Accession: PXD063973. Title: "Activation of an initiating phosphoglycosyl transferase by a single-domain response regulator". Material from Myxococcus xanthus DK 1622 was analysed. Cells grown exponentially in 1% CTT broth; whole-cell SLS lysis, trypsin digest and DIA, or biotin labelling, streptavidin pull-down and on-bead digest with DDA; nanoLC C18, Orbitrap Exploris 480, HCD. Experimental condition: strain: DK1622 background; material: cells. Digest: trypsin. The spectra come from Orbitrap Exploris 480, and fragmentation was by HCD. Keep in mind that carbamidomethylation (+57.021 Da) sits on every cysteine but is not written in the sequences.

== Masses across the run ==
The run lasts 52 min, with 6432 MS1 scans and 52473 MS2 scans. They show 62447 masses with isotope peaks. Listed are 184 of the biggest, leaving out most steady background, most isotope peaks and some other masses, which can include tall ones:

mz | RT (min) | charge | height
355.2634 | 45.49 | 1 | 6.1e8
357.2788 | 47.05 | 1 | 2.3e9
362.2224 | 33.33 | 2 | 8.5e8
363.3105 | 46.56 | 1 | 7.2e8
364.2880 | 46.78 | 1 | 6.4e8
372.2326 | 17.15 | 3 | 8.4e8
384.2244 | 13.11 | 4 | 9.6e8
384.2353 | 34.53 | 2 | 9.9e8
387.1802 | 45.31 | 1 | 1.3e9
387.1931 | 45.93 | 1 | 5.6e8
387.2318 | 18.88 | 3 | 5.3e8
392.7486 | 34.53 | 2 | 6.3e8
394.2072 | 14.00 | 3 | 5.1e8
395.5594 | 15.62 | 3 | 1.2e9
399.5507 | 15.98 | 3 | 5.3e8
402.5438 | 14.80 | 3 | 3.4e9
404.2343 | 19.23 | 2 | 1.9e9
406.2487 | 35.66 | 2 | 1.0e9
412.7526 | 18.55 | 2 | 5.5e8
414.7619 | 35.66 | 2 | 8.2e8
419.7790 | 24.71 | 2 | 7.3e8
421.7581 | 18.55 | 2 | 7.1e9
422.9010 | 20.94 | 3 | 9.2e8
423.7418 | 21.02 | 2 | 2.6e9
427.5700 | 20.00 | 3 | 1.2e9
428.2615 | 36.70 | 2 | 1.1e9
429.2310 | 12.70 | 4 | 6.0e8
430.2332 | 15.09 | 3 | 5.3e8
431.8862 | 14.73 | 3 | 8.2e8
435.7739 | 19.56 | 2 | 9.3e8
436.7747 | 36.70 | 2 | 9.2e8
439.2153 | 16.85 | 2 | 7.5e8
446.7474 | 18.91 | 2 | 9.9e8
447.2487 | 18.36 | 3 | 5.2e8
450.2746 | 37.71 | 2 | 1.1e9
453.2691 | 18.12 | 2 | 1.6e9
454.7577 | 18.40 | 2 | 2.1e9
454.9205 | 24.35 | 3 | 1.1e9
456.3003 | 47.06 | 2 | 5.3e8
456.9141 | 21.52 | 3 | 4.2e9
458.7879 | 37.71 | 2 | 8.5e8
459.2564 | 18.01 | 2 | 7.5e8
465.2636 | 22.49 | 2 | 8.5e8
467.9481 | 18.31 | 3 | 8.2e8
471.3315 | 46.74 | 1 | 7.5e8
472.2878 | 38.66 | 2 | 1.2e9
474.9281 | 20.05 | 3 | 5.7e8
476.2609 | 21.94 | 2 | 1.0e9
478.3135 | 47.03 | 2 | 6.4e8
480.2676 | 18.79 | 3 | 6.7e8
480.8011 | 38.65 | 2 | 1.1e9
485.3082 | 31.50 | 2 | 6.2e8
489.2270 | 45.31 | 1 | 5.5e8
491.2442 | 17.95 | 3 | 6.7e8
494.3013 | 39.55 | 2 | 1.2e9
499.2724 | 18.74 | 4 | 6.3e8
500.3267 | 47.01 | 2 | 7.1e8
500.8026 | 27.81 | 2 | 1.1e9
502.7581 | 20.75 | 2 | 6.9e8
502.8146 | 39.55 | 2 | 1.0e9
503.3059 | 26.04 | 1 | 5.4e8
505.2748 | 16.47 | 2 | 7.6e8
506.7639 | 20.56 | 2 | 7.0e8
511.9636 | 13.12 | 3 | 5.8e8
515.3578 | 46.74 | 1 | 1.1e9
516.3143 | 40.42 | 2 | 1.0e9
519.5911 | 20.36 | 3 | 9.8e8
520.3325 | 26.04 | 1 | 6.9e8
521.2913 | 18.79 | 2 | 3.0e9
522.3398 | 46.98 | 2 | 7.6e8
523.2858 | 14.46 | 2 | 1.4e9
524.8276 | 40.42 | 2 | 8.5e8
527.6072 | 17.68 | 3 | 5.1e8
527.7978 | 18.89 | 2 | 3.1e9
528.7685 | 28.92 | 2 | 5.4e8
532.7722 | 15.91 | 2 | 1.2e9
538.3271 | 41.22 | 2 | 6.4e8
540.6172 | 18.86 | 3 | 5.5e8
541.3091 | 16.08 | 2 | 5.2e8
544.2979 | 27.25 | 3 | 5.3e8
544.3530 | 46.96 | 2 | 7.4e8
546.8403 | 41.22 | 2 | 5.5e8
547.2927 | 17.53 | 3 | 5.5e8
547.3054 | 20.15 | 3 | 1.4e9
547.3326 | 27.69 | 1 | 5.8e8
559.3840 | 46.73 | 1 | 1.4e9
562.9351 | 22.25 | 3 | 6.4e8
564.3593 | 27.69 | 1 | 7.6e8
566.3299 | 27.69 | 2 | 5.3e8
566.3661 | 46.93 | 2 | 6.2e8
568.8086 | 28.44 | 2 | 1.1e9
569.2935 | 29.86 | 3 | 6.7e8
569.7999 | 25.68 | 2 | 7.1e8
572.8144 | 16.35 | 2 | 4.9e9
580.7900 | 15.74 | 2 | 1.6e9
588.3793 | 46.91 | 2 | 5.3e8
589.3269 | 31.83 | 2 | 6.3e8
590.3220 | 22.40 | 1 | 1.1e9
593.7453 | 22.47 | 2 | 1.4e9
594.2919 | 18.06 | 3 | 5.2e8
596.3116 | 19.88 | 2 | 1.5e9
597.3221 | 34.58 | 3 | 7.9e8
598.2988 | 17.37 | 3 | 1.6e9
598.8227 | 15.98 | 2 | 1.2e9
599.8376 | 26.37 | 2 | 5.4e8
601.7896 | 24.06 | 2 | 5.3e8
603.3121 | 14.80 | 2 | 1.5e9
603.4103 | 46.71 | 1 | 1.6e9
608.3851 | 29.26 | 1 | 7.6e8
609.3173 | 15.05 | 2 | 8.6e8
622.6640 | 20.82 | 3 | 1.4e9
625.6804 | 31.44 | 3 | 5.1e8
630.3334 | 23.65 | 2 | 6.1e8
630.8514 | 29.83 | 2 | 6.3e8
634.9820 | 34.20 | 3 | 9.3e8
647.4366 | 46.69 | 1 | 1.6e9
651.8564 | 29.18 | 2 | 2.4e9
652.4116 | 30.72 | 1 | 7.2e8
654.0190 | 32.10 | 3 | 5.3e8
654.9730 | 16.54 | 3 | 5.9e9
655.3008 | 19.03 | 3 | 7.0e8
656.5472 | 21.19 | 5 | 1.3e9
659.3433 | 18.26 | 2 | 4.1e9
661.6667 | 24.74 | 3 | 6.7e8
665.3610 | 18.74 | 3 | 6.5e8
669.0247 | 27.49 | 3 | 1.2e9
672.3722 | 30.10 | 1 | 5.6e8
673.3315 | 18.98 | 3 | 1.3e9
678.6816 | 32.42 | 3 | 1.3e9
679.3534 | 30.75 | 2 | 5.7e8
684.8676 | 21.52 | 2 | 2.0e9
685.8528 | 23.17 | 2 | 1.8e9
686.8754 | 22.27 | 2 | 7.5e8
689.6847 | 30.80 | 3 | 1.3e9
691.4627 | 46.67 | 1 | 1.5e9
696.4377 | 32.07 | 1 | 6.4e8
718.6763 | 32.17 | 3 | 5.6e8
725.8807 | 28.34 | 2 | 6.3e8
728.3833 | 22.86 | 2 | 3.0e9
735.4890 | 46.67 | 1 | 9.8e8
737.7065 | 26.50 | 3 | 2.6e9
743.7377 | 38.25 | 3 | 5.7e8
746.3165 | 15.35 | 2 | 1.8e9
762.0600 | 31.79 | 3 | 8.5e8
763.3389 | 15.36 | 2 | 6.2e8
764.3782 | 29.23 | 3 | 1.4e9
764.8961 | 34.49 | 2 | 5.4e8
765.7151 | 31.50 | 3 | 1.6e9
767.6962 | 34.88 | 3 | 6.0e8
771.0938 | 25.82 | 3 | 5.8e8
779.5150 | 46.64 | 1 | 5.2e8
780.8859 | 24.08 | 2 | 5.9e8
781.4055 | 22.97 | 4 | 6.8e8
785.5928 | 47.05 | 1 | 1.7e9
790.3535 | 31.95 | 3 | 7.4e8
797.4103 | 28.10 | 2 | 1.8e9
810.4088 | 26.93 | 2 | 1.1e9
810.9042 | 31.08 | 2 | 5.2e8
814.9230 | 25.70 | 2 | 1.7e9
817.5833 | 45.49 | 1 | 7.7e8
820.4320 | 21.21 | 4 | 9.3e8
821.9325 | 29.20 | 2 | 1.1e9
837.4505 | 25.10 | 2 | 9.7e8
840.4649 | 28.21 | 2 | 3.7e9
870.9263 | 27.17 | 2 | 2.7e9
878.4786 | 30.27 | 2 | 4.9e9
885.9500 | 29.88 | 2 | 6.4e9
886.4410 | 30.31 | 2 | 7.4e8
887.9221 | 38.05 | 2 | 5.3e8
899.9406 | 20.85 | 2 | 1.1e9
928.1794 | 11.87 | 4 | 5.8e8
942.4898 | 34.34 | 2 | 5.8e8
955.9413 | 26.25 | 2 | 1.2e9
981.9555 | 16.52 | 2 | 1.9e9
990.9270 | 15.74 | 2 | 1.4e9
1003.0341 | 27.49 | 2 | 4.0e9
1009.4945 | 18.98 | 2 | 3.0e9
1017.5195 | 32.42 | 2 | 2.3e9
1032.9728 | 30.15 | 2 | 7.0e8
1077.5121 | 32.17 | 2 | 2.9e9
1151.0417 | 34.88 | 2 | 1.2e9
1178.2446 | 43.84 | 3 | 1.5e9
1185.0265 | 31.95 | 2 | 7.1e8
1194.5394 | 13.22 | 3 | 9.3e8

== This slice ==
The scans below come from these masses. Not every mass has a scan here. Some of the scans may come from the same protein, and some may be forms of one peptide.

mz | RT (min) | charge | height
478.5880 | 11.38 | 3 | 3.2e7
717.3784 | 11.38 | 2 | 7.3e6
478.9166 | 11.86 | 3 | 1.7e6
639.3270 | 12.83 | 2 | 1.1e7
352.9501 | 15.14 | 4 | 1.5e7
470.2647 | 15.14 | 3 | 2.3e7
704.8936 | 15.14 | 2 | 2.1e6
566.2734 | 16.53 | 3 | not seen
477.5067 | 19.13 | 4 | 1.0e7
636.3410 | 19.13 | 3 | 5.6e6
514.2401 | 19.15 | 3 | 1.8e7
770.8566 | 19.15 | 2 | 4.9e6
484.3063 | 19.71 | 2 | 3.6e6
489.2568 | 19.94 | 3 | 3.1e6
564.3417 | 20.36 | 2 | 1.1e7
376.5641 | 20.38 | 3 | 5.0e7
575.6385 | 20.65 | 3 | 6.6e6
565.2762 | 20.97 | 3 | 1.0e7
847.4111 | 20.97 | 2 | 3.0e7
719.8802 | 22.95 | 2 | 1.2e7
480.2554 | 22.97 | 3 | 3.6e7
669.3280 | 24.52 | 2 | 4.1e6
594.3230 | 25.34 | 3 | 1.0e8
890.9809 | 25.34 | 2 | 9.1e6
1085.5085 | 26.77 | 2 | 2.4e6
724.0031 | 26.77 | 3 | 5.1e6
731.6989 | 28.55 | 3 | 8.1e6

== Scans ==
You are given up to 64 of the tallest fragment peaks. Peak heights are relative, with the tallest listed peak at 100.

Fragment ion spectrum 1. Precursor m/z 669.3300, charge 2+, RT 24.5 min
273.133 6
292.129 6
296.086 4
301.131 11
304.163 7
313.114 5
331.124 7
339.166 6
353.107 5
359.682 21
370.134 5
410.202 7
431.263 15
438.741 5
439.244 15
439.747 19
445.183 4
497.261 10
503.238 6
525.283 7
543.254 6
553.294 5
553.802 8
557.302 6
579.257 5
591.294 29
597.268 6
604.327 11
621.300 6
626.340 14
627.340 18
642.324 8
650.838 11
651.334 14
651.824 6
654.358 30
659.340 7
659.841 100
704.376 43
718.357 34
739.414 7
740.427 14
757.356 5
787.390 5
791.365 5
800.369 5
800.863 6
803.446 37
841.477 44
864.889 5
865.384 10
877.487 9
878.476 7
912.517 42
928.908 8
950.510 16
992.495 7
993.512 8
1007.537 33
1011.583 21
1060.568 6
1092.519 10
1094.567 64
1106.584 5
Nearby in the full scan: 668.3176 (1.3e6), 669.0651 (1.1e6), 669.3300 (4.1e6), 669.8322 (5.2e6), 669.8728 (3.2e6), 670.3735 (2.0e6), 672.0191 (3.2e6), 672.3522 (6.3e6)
Ions assigned:
* 431.263 = y4
* 591.294 = y5
* 704.376 = y6
* 803.446 = y7
* 950.510 = y8
* 1007.537 = y9
* 1094.567 = y10
* 331.124 = b3
* 313.114 = b3-18
* 370.134 = b4-18
* 292.129 = internal SGF
Peptide candidates:
1) DQSGFVLCGNIK | confident, 99%
From: Adventurous-gliding motility protein Z (aglZ, Q1D823)

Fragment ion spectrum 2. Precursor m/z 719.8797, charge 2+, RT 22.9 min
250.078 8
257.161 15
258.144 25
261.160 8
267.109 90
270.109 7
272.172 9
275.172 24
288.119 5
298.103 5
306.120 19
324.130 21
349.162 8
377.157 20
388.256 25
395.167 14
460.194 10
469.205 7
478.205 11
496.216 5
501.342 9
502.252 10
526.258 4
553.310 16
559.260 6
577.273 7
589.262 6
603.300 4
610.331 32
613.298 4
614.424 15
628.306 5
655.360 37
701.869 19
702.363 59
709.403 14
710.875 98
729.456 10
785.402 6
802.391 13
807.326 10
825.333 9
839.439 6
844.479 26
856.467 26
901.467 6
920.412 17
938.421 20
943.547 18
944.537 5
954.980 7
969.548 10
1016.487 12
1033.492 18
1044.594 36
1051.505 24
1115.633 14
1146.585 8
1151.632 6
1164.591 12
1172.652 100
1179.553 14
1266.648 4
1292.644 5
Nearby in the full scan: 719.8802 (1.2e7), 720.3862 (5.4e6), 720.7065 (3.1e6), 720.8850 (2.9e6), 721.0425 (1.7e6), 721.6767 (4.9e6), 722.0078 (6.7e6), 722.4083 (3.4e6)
Ions assigned:
* 275.172 = y2
* 388.256 = y3
* 501.342 = y4
* 614.424 = y5
* 729.456 = y6
* 844.479 = y7
* 943.547 = y8
* 1044.594 = y9
* 1115.633 = y10
* 1172.652 = y11
* 655.360 = y12^2
* 267.109 = b2
* 324.130 = b3
* 395.167 = b4
* 496.216 = b5
* 825.333 = b8
* 938.421 = b9
* 1051.505 = b10
* 526.258 = b10^2
* 1164.591 = b11
* 1292.644 = b12
* 257.161 = y2-18
* 258.144 = y2-17
* 306.120 = b3-18
* 377.157 = b4-18
* 478.205 = b5-18
* 577.273 = b6-18
* 807.326 = b8-18
* 920.412 = b9-18
* 1033.492 = b10-18
* 1146.585 = b11-18
* 710.875 = parent-18^2
Peptide candidates:
1) EHGATVDDLLLQK | confident, 99%
From: Adventurous-gliding motility protein Z (aglZ, Q1D823)

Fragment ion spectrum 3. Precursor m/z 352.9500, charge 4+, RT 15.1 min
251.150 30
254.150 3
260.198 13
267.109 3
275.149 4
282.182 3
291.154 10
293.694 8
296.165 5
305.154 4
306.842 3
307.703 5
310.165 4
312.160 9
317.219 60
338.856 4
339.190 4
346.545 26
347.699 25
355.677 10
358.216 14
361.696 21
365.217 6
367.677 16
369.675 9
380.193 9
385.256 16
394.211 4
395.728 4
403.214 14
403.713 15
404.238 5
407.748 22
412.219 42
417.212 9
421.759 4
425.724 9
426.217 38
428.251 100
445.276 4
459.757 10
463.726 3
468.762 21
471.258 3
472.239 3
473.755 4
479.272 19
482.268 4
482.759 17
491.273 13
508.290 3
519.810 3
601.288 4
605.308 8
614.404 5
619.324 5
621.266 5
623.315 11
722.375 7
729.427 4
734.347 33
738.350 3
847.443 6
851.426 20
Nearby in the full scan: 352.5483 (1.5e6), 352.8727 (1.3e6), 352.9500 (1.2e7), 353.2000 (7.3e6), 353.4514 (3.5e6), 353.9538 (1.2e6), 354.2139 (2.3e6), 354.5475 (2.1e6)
Ions assigned:
* 260.198 = y2
* 317.219 = y3
* 445.276 = y4
* 251.150 = b2
* 380.193 = b3
* 508.290 = b4
* 623.315 = b5
* 312.160 = b5^2
* 361.696 = b6^2
* 851.426 = b7
* 426.217 = b7^2
* 482.759 = b8^2
* 428.251 = y4-17
* 605.308 = b5-18
* 417.212 = b7-18^2
* 473.755 = b8-18^2
* 267.109 = internal HE
* 472.239 = internal EKDV
Peptide candidates:
1) IHEKDVELQGLK | confident, 99%
From: Adventurous-gliding motility protein Z (aglZ, Q1D823)

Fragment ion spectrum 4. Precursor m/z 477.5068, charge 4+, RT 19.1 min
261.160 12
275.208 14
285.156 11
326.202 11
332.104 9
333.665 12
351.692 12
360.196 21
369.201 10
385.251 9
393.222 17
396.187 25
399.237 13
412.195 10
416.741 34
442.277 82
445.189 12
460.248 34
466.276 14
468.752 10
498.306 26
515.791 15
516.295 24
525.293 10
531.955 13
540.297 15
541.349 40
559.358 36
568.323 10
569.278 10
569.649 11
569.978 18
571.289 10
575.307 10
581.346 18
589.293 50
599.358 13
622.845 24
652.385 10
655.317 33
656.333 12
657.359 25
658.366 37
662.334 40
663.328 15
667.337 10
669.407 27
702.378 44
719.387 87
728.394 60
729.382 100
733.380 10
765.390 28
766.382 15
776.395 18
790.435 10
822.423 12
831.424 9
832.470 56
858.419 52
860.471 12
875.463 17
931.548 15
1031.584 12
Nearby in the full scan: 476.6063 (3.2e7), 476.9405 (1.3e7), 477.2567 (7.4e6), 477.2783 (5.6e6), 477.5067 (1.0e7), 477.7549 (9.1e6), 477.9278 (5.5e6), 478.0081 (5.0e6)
Ions assigned:
* 275.208 = y2
* 559.358 = y5
* 719.387 = y6
* 360.196 = y6^2
* 832.470 = y7
* 416.741 = y7^2
* 931.548 = y8
* 466.276 = y8^2
* 568.323 = y10^2
* 733.380 = y13^2
* 531.955 = y14^3
* 569.649 = y15^3
* 667.337 = b6-18
* 285.156 = internal GNI
* 332.104 = internal CGN
* 445.189 = internal LCGN
* 569.978 = y15^3 M+1
Peptide candidates:
1) AELKDQSGFVLCGNIKK | confident, 99%
From: Adventurous-gliding motility protein Z (aglZ, Q1D823)
Likely also present: ERLVTELENQAK (3+, m/z 477.26): b3 399.237, b4 498.306, y5 589.293, b5 599.358, y6 702.378, b6 728.394, y7 831.424

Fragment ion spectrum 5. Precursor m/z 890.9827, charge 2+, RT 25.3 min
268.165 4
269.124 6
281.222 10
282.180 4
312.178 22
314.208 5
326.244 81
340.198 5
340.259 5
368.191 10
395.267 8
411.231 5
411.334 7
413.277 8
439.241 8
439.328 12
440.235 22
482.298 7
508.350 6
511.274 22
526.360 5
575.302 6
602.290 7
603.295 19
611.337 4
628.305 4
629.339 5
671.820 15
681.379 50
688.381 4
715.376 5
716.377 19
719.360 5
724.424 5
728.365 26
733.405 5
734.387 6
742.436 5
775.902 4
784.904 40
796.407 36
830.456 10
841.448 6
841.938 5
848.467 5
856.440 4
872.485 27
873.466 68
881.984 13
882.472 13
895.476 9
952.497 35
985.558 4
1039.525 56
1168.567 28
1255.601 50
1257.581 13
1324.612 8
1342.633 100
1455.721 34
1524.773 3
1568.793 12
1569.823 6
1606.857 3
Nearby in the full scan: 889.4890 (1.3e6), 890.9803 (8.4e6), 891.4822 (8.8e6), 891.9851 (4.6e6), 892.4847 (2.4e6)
Ions assigned:
* 312.178 = y2
* 440.235 = y3
* 511.274 = y4
* 681.379 = y6
* 796.407 = y7
* 895.476 = y8
* 952.497 = y9
* 1039.525 = y10
* 1168.567 = y11
* 1255.601 = y12
* 628.305 = y12^2
* 1342.633 = y13
* 671.820 = y13^2
* 1455.721 = y14
* 728.365 = y14^2
* 1568.793 = y15
* 784.904 = y15^2
* 841.448 = y16^2
* 326.244 = b3
* 439.328 = b4
* 526.360 = b5
* 742.436 = b7
* 985.558 = b10
* 1606.857 = b16
* 1324.612 = y13-18
* 719.360 = y14-18^2
* 775.902 = y15-18^2
* 508.350 = b5-18
* 724.424 = b7-18
* 411.334 = a4
* 881.984 = parent-18^2
* 882.472 = parent-17^2
* 314.208 = internal LLS
* 340.259 = internal LLL
Peptide candidates:
1) VLLLSSESGVDGLAQHR | confident, 99%
From: Adventurous-gliding motility protein Z (aglZ, Q1D823)

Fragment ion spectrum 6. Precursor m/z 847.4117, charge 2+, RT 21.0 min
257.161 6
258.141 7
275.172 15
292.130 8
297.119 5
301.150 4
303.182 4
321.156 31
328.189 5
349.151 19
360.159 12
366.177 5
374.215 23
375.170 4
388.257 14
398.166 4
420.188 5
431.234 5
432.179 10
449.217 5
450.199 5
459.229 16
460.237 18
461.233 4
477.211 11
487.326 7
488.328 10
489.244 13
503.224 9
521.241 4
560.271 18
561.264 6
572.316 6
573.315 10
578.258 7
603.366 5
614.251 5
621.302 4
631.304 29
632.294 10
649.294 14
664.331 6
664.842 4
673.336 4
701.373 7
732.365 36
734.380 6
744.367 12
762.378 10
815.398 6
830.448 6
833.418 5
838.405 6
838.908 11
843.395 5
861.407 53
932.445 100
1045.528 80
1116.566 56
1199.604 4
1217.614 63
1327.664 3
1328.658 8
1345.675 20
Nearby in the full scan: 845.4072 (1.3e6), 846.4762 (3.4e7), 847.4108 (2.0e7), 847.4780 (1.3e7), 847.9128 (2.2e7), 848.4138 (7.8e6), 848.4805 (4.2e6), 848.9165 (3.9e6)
Ions assigned:
* 374.215 = y3
* 489.244 = y4
* 732.365 = y7
* 861.407 = y8
* 932.445 = y9
* 1045.528 = y10
* 1116.566 = y11
* 1217.614 = y12
* 1345.675 = y13
* 673.336 = y13^2
* 349.151 = b4
* 477.211 = b5
* 578.258 = b6
* 649.294 = b7
* 762.378 = b8
* 833.418 = b9
* 843.395 = y8-18
* 1199.604 = y12-18
* 1327.664 = y13-18
* 664.331 = y13-18^2
* 744.367 = b8-18
* 815.398 = b9-18
* 321.156 = a4
* 449.217 = a5
* 621.302 = a7
* 734.380 = a8
* 838.405 = parent-18^2
* 292.130 = internal YQ
* 301.150 = internal QTA
* 420.188 = internal AGYQ
* 450.199 = internal GYQT
* 838.908 = parent-18^2 M+1
Peptide candidates:
1) GAGYQTALAETAADAQR | confident, 99%
From: Adventurous-gliding motility protein Z (aglZ, Q1D823)

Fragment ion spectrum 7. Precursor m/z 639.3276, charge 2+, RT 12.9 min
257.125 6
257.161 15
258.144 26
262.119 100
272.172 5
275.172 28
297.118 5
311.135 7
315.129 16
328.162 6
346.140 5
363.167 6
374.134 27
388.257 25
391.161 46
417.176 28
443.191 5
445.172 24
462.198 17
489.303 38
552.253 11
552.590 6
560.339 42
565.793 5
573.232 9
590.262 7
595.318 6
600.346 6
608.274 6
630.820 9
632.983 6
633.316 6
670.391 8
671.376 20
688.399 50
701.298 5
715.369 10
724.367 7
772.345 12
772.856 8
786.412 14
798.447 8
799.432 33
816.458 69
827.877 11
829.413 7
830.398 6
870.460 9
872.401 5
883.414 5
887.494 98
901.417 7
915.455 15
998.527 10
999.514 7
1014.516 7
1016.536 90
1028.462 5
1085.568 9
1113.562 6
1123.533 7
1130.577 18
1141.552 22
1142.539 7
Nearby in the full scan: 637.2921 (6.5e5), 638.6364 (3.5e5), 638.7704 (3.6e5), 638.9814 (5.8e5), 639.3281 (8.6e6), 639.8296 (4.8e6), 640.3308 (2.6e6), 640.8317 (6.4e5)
Ions assigned:
* 275.172 = y2
* 388.257 = y3
* 489.303 = y4
* 560.339 = y5
* 688.399 = y6
* 816.458 = y7
* 887.494 = y8
* 1016.536 = y9
* 1130.577 = y10
* 565.793 = y10^2
* 262.119 = b2
* 391.161 = b3
* 462.198 = b4
* 590.262 = b5
* 257.161 = y2-18
* 258.144 = y2-17
* 670.391 = y6-18
* 671.376 = y6-17
* 798.447 = y7-18
* 799.432 = y7-17
* 870.460 = y8-17
* 998.527 = y9-18
* 999.514 = y9-17
* 1113.562 = y10-17
* 374.134 = b3-17
* 445.172 = b4-17
* 573.232 = b5-17
* 363.167 = a3
* 630.820 = parent-17^2
* 257.125 = internal QQ
* 297.118 = internal NEA-18
* 315.129 = internal NEA
* 328.162 = internal AQQ
* 443.191 = internal NEAQ
Peptide candidates:
1) FNEAQQATIQK | confident, 99%
From: Adventurous-gliding motility protein Z (aglZ, Q1D823)

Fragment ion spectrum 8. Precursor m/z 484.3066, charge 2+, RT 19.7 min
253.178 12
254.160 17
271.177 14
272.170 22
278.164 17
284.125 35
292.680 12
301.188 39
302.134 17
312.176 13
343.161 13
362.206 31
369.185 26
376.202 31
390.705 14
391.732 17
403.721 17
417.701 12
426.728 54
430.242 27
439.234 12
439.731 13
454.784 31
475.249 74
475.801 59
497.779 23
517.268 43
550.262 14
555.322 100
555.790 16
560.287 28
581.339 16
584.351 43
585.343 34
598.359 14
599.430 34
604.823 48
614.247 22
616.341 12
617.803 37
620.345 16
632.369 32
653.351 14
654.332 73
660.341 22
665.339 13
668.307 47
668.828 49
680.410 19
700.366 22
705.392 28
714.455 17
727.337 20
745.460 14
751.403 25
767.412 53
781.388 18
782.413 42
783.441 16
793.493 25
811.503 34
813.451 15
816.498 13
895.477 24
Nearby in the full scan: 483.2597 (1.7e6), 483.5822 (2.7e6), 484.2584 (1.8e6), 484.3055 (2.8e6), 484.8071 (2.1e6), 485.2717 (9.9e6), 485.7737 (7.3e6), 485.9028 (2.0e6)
Ions assigned:
* 599.430 = y5
* 714.455 = y6
* 811.503 = y7
* 254.160 = b2
* 369.185 = b3
* 581.339 = b5
* 680.410 = b6
* 793.493 = b7
* 271.177 = y2-17
* 475.801 = parent-17^2
Peptide candidates:
1) RPDLVVLR | fairly confident, 90%
From: Adventurous-gliding motility protein Z (aglZ, Q1D823)
Likely also present: IEVDVQLHSPSAR (3+, m/z 484.26): y4 430.242, y6 654.332, y7 767.412, y8 895.477

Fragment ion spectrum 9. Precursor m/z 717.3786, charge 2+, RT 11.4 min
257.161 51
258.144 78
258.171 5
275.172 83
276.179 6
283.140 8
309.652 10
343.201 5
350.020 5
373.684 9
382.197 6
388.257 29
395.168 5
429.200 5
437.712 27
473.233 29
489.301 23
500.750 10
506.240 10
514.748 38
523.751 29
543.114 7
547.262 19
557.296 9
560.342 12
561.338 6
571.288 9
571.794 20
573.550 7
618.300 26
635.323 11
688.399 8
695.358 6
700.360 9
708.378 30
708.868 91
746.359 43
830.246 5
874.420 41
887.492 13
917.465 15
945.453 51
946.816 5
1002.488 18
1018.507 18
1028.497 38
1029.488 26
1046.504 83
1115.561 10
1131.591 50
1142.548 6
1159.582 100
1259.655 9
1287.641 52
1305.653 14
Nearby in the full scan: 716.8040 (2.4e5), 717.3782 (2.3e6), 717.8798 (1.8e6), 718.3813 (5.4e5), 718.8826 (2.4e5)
Relative to scan 7, this peptide measures about 156.10 Da heavier. Shared peaks include that scan's y2, y3, y4, y5, y6 and y8. Shifted by that mass: that scan's b3 to 547.262 (b4 here), b4 to 618.300 (b5 here), b5 to 746.359 (b6 here).
Ions assigned:
* 275.172 = y2
* 388.257 = y3
* 489.301 = y4
* 560.342 = y5
* 688.399 = y6
* 887.492 = y8
* 547.262 = b4
* 618.300 = b5
* 746.359 = b6
* 373.684 = b6^2
* 874.420 = b7
* 437.712 = b7^2
* 945.453 = b8
* 473.233 = b8^2
* 1046.504 = b9
* 523.751 = b9^2
* 1159.582 = b10
* 1287.641 = b11
* 257.161 = y2-18
* 258.144 = y2-17
* 1259.655 = y11-18
* 429.200 = b7-17^2
* 1028.497 = b9-18
* 1029.488 = b9-17
* 514.748 = b9-18^2
* 1142.548 = b10-17
* 571.288 = b10-18^2
* 571.794 = b10-17^2
* 635.323 = b11-18^2
* 276.179 = a2
* 917.465 = a8
* 1018.507 = a9
* 1131.591 = a10
* 708.378 = parent-18^2
* 708.868 = parent-17^2
Peptide candidates:
1) RFNEAQQATIQK | confident, 99%
From: Adventurous-gliding motility protein Z (aglZ, Q1D823)

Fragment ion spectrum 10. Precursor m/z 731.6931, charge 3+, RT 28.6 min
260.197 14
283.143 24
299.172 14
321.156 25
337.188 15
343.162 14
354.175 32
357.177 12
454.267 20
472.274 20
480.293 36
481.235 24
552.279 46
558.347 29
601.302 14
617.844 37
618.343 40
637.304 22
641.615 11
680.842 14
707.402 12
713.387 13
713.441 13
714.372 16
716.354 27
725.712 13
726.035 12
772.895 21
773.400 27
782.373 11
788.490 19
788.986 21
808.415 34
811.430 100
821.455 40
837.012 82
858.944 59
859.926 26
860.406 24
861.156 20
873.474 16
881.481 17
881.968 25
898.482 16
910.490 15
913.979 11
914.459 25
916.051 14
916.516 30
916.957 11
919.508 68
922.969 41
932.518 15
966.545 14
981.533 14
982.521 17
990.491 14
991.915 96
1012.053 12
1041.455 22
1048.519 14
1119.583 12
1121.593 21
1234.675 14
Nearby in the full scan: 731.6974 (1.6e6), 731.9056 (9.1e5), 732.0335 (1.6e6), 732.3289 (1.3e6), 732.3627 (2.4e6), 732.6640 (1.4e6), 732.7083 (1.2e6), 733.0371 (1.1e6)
Ions assigned:
* 873.474 = y7
* 680.842 = y12^2
* 716.354 = y13^2
* 772.895 = y14^2
* 808.415 = y15^2
* 858.944 = y16^2
* 922.969 = y17^2
* 914.459 = y17-17^2
* 773.400 = y14^2 M+1
Peptide candidates:
1) GAGYQTALAETAADAQRELEK | fairly confident, 90%
From: Adventurous-gliding motility protein Z (aglZ, Q1D823)

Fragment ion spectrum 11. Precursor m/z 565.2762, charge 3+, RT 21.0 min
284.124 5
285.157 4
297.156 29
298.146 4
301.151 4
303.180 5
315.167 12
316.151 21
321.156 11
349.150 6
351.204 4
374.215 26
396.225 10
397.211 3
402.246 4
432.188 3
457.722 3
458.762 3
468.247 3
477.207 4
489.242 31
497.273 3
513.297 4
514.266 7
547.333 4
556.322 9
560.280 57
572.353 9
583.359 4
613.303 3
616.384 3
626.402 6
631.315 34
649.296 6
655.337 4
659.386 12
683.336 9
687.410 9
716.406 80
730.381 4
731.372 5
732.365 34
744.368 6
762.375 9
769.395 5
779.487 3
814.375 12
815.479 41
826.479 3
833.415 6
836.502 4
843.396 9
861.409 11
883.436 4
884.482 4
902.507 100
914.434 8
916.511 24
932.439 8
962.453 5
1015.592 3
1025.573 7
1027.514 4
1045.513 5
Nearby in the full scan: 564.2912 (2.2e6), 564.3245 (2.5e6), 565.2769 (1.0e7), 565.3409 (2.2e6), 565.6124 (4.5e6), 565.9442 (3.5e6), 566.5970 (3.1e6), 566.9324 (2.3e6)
Same neutral mass as scan 6, at another charge and at about the same time. The peaks in common include that scan's b8, b9, y3, y4, y7, y8, y9 and y10.
Ions assigned:
* 303.180 = y2
* 374.215 = y3
* 489.242 = y4
* 560.280 = y5
* 631.315 = y6
* 732.365 = y7
* 861.409 = y8
* 932.439 = y9
* 1045.513 = y10
* 349.150 = b4
* 477.207 = b5
* 649.296 = b7
* 762.375 = b8
* 833.415 = b9
* 962.453 = b10
* 613.303 = y6-18
* 843.396 = y8-18
* 914.434 = y9-18
* 457.722 = y9-18^2
* 1027.514 = y10-18
* 514.266 = y10-18^2
* 744.368 = b8-18
* 321.156 = a4
* 301.151 = internal QTA
Peptide candidates:
1) GAGYQTALAETAADAQR | confident, 99%
From: Adventurous-gliding motility protein Z (aglZ, Q1D823)
Likely also present: NLSVGSGLQVR (2+, m/z 565.32): b3 315.167, y3 402.246, y5 572.353, y6 659.386, y7 716.406, y9 902.507, y10 1015.592

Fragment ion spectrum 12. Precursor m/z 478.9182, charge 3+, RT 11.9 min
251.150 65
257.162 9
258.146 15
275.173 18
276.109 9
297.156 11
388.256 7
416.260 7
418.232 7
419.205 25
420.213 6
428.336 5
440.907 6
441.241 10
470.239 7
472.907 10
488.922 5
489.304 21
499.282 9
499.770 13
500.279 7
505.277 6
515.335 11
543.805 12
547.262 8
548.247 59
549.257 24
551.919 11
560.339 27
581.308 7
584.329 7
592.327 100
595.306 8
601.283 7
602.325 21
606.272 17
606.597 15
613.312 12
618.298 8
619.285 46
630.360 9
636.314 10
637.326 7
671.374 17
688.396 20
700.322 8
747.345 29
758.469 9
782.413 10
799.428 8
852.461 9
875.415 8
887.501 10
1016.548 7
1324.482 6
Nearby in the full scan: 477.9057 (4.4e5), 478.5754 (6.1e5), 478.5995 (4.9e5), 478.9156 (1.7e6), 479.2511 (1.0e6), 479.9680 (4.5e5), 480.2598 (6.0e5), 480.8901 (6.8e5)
Compared with scan 9, the neutral mass is about 0.99 Da heavier. The peaks in common include scan 9's y2, y3, y4, y5, y6 and y8. Moved by the same mass: that scan's b4 to 548.247, b5 to 619.285, b6 to 747.345, b7 to 875.415.
Ions assigned:
* 275.173 = y2
* 388.256 = y3
* 489.304 = y4
* 560.339 = y5
* 688.396 = y6
* 887.501 = y8
* 1016.548 = y9
* 419.205 = b3
* 548.247 = b4
* 619.285 = b5
* 747.345 = b6
* 875.415 = b7
* 257.162 = y2-18
* 258.146 = y2-17
* 671.374 = y6-17
* 799.428 = y7-17
* 499.770 = y9-18^2
* 601.283 = b5-18
* 636.314 = b11-17^2
* 472.907 = parent-18^3
Peptide candidates:
1) RFN(deam)EAQQATIQK | confident, 98%
From: Adventurous-gliding motility protein Z (aglZ, Q1D823)

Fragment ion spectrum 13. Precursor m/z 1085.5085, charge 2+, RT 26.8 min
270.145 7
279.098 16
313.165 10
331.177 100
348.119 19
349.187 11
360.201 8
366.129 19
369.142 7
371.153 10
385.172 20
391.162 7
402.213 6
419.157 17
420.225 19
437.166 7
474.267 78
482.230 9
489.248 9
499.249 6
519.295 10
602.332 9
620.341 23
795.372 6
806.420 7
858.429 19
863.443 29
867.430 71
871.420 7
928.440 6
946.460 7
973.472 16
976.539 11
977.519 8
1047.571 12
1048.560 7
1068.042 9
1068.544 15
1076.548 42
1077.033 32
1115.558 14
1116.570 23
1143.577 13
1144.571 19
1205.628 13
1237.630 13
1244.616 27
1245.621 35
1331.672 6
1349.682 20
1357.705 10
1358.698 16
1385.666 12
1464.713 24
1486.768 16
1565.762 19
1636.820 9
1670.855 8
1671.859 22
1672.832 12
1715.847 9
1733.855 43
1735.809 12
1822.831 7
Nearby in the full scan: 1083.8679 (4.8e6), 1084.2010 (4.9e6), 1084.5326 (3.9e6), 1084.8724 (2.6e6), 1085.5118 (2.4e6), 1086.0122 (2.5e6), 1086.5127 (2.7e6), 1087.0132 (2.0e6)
Ions assigned:
* 360.201 = y3
* 489.248 = y4
* 602.332 = y5
* 973.472 = y8
* 1143.577 = y10
* 1244.616 = y11
* 369.142 = b4
* 482.230 = b5
* 795.372 = b8
* 1068.544 = y9-18
* 1245.621 = y11 M+1
Peptide candidates:
1) (pyro)-QAEGLGQQMTGLNEQLEQGR | fairly confident, 90%
From: a variant or close relative of Adventurous-gliding motility protein Z (aglZ, Q1D823)

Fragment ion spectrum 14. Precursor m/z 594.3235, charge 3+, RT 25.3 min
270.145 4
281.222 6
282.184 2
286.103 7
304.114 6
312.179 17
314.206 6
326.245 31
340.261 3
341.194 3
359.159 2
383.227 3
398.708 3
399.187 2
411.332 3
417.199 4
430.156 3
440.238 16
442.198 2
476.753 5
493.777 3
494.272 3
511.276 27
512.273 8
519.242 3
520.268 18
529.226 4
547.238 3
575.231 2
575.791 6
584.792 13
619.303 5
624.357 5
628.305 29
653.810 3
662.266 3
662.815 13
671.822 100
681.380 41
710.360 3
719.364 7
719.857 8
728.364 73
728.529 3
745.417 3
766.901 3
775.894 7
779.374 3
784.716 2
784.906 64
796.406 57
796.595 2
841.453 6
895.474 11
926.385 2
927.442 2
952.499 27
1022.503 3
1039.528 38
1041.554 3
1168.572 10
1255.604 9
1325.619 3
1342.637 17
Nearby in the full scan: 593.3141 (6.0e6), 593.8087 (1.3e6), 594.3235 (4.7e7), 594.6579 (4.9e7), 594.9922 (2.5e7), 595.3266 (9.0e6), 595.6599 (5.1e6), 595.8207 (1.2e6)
The same neutral mass as scan 5, in a different charge state and at about the same time. Shared peaks include that scan's y11, y12, y12^2, y13, y13^2, y14^2, y15^2 and y16^2.
Ions assigned:
* 312.179 = y2
* 440.238 = y3
* 511.276 = y4
* 624.357 = y5
* 681.380 = y6
* 341.194 = y6^2
* 796.406 = y7
* 398.708 = y7^2
* 895.474 = y8
* 952.499 = y9
* 476.753 = y9^2
* 1039.528 = y10
* 520.268 = y10^2
* 1168.572 = y11
* 584.792 = y11^2
* 1255.604 = y12
* 628.305 = y12^2
* 1342.637 = y13
* 671.822 = y13^2
* 728.364 = y14^2
* 784.906 = y15^2
* 841.453 = y16^2
* 326.245 = b3
* 779.374 = y7-17
* 1022.503 = y10-17
* 619.303 = y12-18^2
* 1325.619 = y13-17
* 662.815 = y13-18^2
* 719.364 = y14-18^2
* 719.857 = y14-17^2
* 775.894 = y15-18^2
* 286.103 = internal SSE-18
* 304.114 = internal SSE
* 314.206 = internal LLS
* 340.261 = internal LLL
* 359.159 = internal SGVD
* 417.199 = internal LSSE
Peptide candidates:
1) VLLLSSESGVDGLAQHR | confident, 99%
From: Adventurous-gliding motility protein Z (aglZ, Q1D823)

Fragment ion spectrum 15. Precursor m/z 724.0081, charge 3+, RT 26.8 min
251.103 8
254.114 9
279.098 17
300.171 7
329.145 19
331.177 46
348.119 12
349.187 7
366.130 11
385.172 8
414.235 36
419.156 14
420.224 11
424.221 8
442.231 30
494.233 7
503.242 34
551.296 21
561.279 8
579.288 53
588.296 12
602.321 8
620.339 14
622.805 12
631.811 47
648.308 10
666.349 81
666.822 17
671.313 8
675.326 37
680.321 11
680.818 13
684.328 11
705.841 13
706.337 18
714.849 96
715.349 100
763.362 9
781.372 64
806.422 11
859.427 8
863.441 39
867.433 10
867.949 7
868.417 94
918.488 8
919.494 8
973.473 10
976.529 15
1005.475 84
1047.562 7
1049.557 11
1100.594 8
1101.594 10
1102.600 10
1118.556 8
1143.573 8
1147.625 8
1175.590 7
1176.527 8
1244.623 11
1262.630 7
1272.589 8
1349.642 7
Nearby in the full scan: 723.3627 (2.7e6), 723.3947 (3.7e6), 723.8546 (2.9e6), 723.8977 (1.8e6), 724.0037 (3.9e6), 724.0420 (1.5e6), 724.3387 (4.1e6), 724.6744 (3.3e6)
The same neutral mass as scan 13, at another charge and at about the same time. Shared peaks include scan 13's y5, y8, y10 and y11.
Ions assigned:
* 602.321 = y5
* 859.427 = y7
* 973.473 = y8
* 1143.573 = y10
* 1244.623 = y11
* 622.805 = y11^2
Peptide candidates:
1) (pyro)-QAEGLGQQMTGLNEQLEQGR | fairly confident, 90%
From: a variant or close relative of Adventurous-gliding motility protein Z (aglZ, Q1D823)

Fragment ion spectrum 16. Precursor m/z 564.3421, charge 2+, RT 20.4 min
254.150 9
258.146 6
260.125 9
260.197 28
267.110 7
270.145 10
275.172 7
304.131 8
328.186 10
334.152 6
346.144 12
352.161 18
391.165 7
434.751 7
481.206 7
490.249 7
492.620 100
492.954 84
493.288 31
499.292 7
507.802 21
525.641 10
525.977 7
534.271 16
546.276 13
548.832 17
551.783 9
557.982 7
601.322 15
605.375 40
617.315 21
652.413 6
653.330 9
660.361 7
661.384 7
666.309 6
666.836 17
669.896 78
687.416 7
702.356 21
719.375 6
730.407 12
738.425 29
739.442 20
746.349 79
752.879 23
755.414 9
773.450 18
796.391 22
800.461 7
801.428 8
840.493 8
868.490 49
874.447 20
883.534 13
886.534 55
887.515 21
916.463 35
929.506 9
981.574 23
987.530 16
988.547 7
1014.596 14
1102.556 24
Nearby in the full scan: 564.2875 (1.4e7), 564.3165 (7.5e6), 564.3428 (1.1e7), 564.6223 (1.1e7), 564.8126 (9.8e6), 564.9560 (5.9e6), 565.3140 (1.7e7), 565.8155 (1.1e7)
Ions assigned:
* 260.197 = y2
* 660.361 = y5
* 773.450 = y6
* 886.534 = y7
* 1014.596 = y8
* 507.802 = y8^2
* 739.442 = b6
* 868.490 = b7
* 434.751 = b7^2
* 981.574 = b8
* 499.292 = y8-17^2
* 840.493 = a7
Peptide candidates:
1) IQILRDELK | confident, 99%
From: Adventurous-gliding motility protein Z (aglZ, Q1D823)
Likely also present: VSTAMVDLKPDMQQK (3+, m/z 564.29): y2 275.172, y4 534.271, y6 746.349, y7 874.447, y8 987.530, y9 1102.556

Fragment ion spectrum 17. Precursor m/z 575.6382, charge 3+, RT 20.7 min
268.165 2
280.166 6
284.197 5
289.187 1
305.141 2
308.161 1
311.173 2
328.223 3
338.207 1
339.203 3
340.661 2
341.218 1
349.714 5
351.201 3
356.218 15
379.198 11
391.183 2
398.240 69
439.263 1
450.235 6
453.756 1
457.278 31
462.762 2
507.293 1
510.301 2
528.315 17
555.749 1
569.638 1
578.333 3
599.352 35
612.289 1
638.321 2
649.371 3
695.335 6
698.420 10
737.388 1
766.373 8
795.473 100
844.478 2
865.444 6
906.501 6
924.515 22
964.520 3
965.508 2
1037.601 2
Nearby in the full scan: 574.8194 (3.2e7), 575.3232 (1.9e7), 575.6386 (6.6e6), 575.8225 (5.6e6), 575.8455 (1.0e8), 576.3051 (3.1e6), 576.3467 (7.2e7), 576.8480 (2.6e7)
Ions assigned:
* 844.478 = y7
* 305.141 = b5^2
* 340.661 = b6^2
* 391.183 = b7^2
* 555.749 = b10^2
* 612.289 = b11^2
Peptide candidates:
1) EREHGATVDDLLLQK at M+1 | leaning, 80%
From: Adventurous-gliding motility protein Z (aglZ, Q1D823), if the peptide is right

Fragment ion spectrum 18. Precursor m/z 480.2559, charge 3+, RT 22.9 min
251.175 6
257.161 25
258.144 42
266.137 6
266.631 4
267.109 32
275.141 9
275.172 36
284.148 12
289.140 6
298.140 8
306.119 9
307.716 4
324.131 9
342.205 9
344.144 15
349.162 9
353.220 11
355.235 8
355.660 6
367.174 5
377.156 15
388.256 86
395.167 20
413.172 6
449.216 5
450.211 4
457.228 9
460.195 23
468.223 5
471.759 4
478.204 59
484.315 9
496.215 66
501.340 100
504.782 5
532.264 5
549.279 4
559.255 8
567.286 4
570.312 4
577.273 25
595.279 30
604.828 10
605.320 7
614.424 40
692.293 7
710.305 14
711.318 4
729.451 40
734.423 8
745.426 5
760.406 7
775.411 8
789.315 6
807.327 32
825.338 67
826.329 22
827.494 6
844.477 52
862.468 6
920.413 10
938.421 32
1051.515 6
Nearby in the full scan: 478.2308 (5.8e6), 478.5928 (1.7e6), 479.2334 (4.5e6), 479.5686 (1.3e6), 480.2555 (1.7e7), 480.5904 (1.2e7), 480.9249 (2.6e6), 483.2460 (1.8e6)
The same neutral mass as scan 2, at another charge and at about the same time. Shared peaks include that scan's b9, b10, y2, y3, y4, y5, y6 and y7.
Ions assigned:
* 275.172 = y2
* 388.256 = y3
* 501.340 = y4
* 251.175 = y4^2
* 614.424 = y5
* 307.716 = y5^2
* 729.451 = y6
* 844.477 = y7
* 267.109 = b2
* 324.131 = b3
* 395.167 = b4
* 496.215 = b5
* 595.279 = b6
* 710.305 = b7
* 355.660 = b7^2
* 825.338 = b8
* 413.172 = b8^2
* 938.421 = b9
* 1051.515 = b10
* 257.161 = y2-18
* 258.144 = y2-17
* 484.315 = y4-17
* 306.119 = b3-18
* 377.156 = b4-18
* 478.204 = b5-18
* 577.273 = b6-18
* 289.140 = b6-18^2
* 692.293 = b7-18
* 807.327 = b8-18
* 920.413 = b9-18
* 367.174 = a4
* 468.223 = a5
* 567.286 = a6
* 342.205 = internal DLL
* 344.144 = internal DDL
* 355.235 = internal LLQ
* 457.228 = internal DDLL
Peptide candidates:
1) EHGATVDDLLLQK | confident, 99%
From: Adventurous-gliding motility protein Z (aglZ, Q1D823)

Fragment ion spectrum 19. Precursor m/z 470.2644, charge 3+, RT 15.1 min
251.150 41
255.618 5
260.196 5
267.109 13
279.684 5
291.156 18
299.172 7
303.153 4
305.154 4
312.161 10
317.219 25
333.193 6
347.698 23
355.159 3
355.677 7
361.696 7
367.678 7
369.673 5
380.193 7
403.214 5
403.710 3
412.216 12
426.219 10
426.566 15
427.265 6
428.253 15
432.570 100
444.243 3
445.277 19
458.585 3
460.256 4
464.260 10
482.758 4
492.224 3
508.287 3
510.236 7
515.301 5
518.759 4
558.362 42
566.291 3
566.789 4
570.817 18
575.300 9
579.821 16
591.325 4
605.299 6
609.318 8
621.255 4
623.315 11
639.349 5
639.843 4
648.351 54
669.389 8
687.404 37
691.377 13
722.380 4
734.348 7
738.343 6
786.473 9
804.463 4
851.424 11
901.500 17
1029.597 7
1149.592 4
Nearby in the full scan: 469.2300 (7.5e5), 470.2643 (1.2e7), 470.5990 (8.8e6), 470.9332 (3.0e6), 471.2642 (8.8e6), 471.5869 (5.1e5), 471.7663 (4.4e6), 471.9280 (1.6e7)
The same neutral mass as scan 3, at another charge and at about the same time. Recurring here: scan 3's b5^2, b6^2, b7, b7^2, b8^2, y2, y3 and y4.
Ions assigned:
* 260.196 = y2
* 317.219 = y3
* 445.277 = y4
* 558.362 = y5
* 279.684 = y5^2
* 687.404 = y6
* 786.473 = y7
* 901.500 = y8
* 1029.597 = y9
* 515.301 = y9^2
* 579.821 = y10^2
* 648.351 = y11^2
* 432.570 = y11^3
* 251.150 = b2
* 380.193 = b3
* 508.287 = b4
* 623.315 = b5
* 312.161 = b5^2
* 722.380 = b6
* 361.696 = b6^2
* 851.424 = b7
* 426.219 = b7^2
* 482.758 = b8^2
* 1149.592 = b10
* 575.300 = b10^2
* 427.265 = y4-18
* 428.253 = y4-17
* 669.389 = y6-18
* 570.817 = y10-18^2
* 639.349 = y11-18^2
* 639.843 = y11-17^2
* 605.299 = b5-18
* 303.153 = b5-18^2
* 566.291 = b10-18^2
* 566.789 = b10-17^2
* 464.260 = parent-18^3
* 267.109 = internal HE
* 299.172 = internal LQG
Peptide candidates:
1) IHEKDVELQGLK | confident, 99%
From: Adventurous-gliding motility protein Z (aglZ, Q1D823)

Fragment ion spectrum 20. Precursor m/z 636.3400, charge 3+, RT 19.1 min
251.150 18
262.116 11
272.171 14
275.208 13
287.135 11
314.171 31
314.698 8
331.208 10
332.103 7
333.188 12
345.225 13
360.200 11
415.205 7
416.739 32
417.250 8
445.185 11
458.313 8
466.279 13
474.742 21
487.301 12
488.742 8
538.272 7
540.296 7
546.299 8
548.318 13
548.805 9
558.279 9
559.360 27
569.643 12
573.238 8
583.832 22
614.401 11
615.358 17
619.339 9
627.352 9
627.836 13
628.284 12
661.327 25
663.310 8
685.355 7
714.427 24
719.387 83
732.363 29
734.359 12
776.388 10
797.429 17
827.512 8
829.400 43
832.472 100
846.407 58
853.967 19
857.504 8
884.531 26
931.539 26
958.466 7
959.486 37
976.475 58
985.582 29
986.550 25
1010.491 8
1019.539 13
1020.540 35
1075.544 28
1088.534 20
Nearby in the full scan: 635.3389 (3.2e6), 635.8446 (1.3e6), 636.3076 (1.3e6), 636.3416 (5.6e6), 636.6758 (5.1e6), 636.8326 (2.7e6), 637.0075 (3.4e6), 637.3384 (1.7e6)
Same neutral mass as scan 4, in a different charge state and at about the same time. Recurring here: scan 4's y5, y6, y6^2, y7, y7^2, y8, y8^2 and y15^3.
Ions assigned:
* 275.208 = y2
* 559.360 = y5
* 719.387 = y6
* 360.200 = y6^2
* 832.472 = y7
* 416.739 = y7^2
* 931.539 = y8
* 466.279 = y8^2
* 797.429 = y14^2
* 853.967 = y15^2
* 569.643 = y15^3
* 314.171 = b3
* 685.355 = b6
* 829.400 = b8
* 415.205 = b8^2
* 976.475 = b9
* 488.742 = b9^2
* 1075.544 = b10
* 538.272 = b10^2
* 958.466 = b9-18
* 332.103 = internal CGN
* 417.250 = internal GFVL
* 445.185 = internal LCGN
Peptide candidates:
1) AELKDQSGFVLCGNIKK | confident, 99%
From: Adventurous-gliding motility protein Z (aglZ, Q1D823)
Likely also present: SAQTGLVQGVGVR (2+, m/z 636.36): b3 287.135, y3 331.208, y5 487.301, y6 615.358, y7 714.427, y8 827.512, y9 884.531, y10 985.582

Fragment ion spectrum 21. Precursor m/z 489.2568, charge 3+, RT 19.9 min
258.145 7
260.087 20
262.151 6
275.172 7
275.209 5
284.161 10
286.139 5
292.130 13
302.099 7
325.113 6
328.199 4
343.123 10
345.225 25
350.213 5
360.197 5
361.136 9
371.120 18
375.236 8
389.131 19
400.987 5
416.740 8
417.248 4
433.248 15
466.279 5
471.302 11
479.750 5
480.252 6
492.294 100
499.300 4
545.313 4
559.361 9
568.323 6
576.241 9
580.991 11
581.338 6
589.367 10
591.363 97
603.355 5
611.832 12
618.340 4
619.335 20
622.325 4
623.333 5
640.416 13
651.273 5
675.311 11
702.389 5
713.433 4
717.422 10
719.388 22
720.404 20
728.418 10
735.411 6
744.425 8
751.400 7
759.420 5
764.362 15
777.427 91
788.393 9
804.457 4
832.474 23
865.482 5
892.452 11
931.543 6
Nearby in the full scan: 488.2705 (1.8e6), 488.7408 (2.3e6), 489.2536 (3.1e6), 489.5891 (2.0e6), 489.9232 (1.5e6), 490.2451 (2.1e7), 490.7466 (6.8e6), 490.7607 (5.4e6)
Compared with scan 1, this peptide measures about 128.10 Da heavier. Moved by the same mass: that scan's y4 to 559.361 (y5 here), y5 to 719.388 (y6 here), y6 to 832.474 (y7 here), y7 to 931.543 (y8 here).
Ions assigned:
* 275.209 = y2
* 559.361 = y5
* 719.388 = y6
* 360.197 = y6^2
* 832.474 = y7
* 416.740 = y7^2
* 931.543 = y8
* 466.279 = y8^2
* 568.323 = y10^2
* 611.832 = y11^2
* 371.120 = b4-17
Peptide candidates:
1) DQSGFVLCGNIKK | fairly confident, 90%
From: Adventurous-gliding motility protein Z (aglZ, Q1D823)
Likely also present: SDGEVFLGR (2+, m/z 490.25): b3 260.087, y3 345.225, b4 389.131, y4 492.294, y5 591.363, y6 720.404, y7 777.427, y8 892.452

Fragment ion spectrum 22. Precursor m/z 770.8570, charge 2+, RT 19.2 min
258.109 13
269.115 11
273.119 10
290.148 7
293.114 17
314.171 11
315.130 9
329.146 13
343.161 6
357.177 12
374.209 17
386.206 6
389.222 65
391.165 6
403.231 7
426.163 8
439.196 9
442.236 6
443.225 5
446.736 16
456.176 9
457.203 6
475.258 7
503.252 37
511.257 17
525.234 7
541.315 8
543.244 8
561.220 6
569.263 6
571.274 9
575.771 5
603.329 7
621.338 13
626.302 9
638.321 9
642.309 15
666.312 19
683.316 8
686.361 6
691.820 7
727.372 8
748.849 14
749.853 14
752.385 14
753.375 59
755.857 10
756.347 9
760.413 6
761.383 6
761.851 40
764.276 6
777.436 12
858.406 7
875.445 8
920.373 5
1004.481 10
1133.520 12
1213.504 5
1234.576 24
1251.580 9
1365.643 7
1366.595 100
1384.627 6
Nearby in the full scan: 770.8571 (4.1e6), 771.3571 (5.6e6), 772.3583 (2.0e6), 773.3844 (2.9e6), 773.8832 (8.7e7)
Ions assigned:
* 290.148 = y2
* 403.231 = y3
* 621.338 = y5
* 777.436 = y6
* 389.222 = y6^2
* 446.736 = y7^2
* 511.257 = y8^2
* 575.771 = y9^2
* 626.302 = y10^2
* 691.820 = y11^2
* 391.165 = b4
* 764.276 = b7
* 920.373 = b8
* 1251.580 = b11
* 1366.595 = b12
* 273.119 = y2-17
* 386.206 = y3-17
* 603.329 = y5-18
* 760.413 = y6-17
* 875.445 = y7-17
* 1004.481 = y8-17
* 1133.520 = y9-17
* 1234.576 = y10-17
* 683.316 = y11-17^2
* 761.851 = parent-18^2
Peptide candidates:
1) SAMTEEDRAFLDR | confident, 99%
From: Adventurous-gliding motility protein Z (aglZ, Q1D823)

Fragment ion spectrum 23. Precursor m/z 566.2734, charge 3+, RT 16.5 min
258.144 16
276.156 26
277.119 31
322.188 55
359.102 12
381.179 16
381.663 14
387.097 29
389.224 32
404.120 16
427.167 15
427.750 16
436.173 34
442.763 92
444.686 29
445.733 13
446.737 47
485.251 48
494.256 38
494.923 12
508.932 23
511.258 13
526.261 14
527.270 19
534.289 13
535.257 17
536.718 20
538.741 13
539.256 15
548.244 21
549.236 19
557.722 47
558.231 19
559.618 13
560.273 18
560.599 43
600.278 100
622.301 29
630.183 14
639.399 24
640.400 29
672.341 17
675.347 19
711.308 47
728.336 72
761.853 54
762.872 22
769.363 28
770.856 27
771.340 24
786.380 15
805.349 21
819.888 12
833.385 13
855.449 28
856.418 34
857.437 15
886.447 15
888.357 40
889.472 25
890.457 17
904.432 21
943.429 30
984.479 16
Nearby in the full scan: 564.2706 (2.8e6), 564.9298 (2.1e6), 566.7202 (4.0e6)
Relative to scan 22, this peptide measures about 156.10 Da heavier. The peaks in common include that scan's y6^2, y7^2 and y8^2.
Ions assigned:
* 389.224 = y6^2
* 446.737 = y7^2
* 511.258 = y8^2
* 770.856 = y13^2
* 805.349 = b7
* 538.741 = b9^2
* 761.853 = b13^2
* 560.273 = parent-18^3
* 560.599 = parent-17^3
Peptide candidates:
1) RSAMTEEDRAFLDR | fairly confident, 90%
From: Adventurous-gliding motility protein Z (aglZ, Q1D823)

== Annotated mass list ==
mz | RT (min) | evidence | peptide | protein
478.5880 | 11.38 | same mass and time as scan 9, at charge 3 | RFNEAQQATIQK | aglZ
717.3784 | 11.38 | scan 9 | RFNEAQQATIQK | aglZ
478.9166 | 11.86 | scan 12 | RFN(deam)EAQQATIQK | aglZ
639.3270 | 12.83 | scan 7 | FNEAQQATIQK | aglZ
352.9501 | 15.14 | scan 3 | IHEKDVELQGLK | aglZ
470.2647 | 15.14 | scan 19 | IHEKDVELQGLK | aglZ
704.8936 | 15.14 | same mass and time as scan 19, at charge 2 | IHEKDVELQGLK | aglZ
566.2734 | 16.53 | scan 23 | RSAMTEEDRAFLDR | aglZ
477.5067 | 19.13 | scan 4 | AELKDQSGFVLCGNIKK | aglZ
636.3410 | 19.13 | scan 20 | AELKDQSGFVLCGNIKK | aglZ
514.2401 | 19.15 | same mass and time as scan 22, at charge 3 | SAMTEEDRAFLDR | aglZ
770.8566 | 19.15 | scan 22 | SAMTEEDRAFLDR | aglZ
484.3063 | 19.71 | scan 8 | RPDLVVLR | aglZ
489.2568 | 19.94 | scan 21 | DQSGFVLCGNIKK | aglZ
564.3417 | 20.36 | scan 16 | IQILRDELK | aglZ
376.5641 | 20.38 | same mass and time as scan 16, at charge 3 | IQILRDELK | aglZ
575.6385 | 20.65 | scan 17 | EREHGATVDDLLLQK at M+1 (uncertain) | aglZ, if the peptide is right
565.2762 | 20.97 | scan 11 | GAGYQTALAETAADAQR | aglZ
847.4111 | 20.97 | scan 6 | GAGYQTALAETAADAQR | aglZ
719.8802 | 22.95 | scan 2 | EHGATVDDLLLQK | aglZ
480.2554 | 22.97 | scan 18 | EHGATVDDLLLQK | aglZ
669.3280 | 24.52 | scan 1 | DQSGFVLCGNIK | aglZ
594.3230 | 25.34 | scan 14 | VLLLSSESGVDGLAQHR | aglZ
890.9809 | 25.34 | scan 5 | VLLLSSESGVDGLAQHR | aglZ
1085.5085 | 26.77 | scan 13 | (pyro)-QAEGLGQQMTGLNEQLEQGR | a variant or close relative of aglZ
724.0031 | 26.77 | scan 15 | (pyro)-QAEGLGQQMTGLNEQLEQGR | a variant or close relative of aglZ
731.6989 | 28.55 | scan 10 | GAGYQTALAETAADAQRELEK | aglZ

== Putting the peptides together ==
- Scans 1, 2, 3, 4, 5, 6, 7, 8, 9, 10, 11, 12, 13, 14, 15, 16, 18, 19, 20, 21, 22 and 23: 15 peptides of Adventurous-gliding motility protein Z (aglZ, Q1D823) or of its close relatives. Scan 17 may belong here too.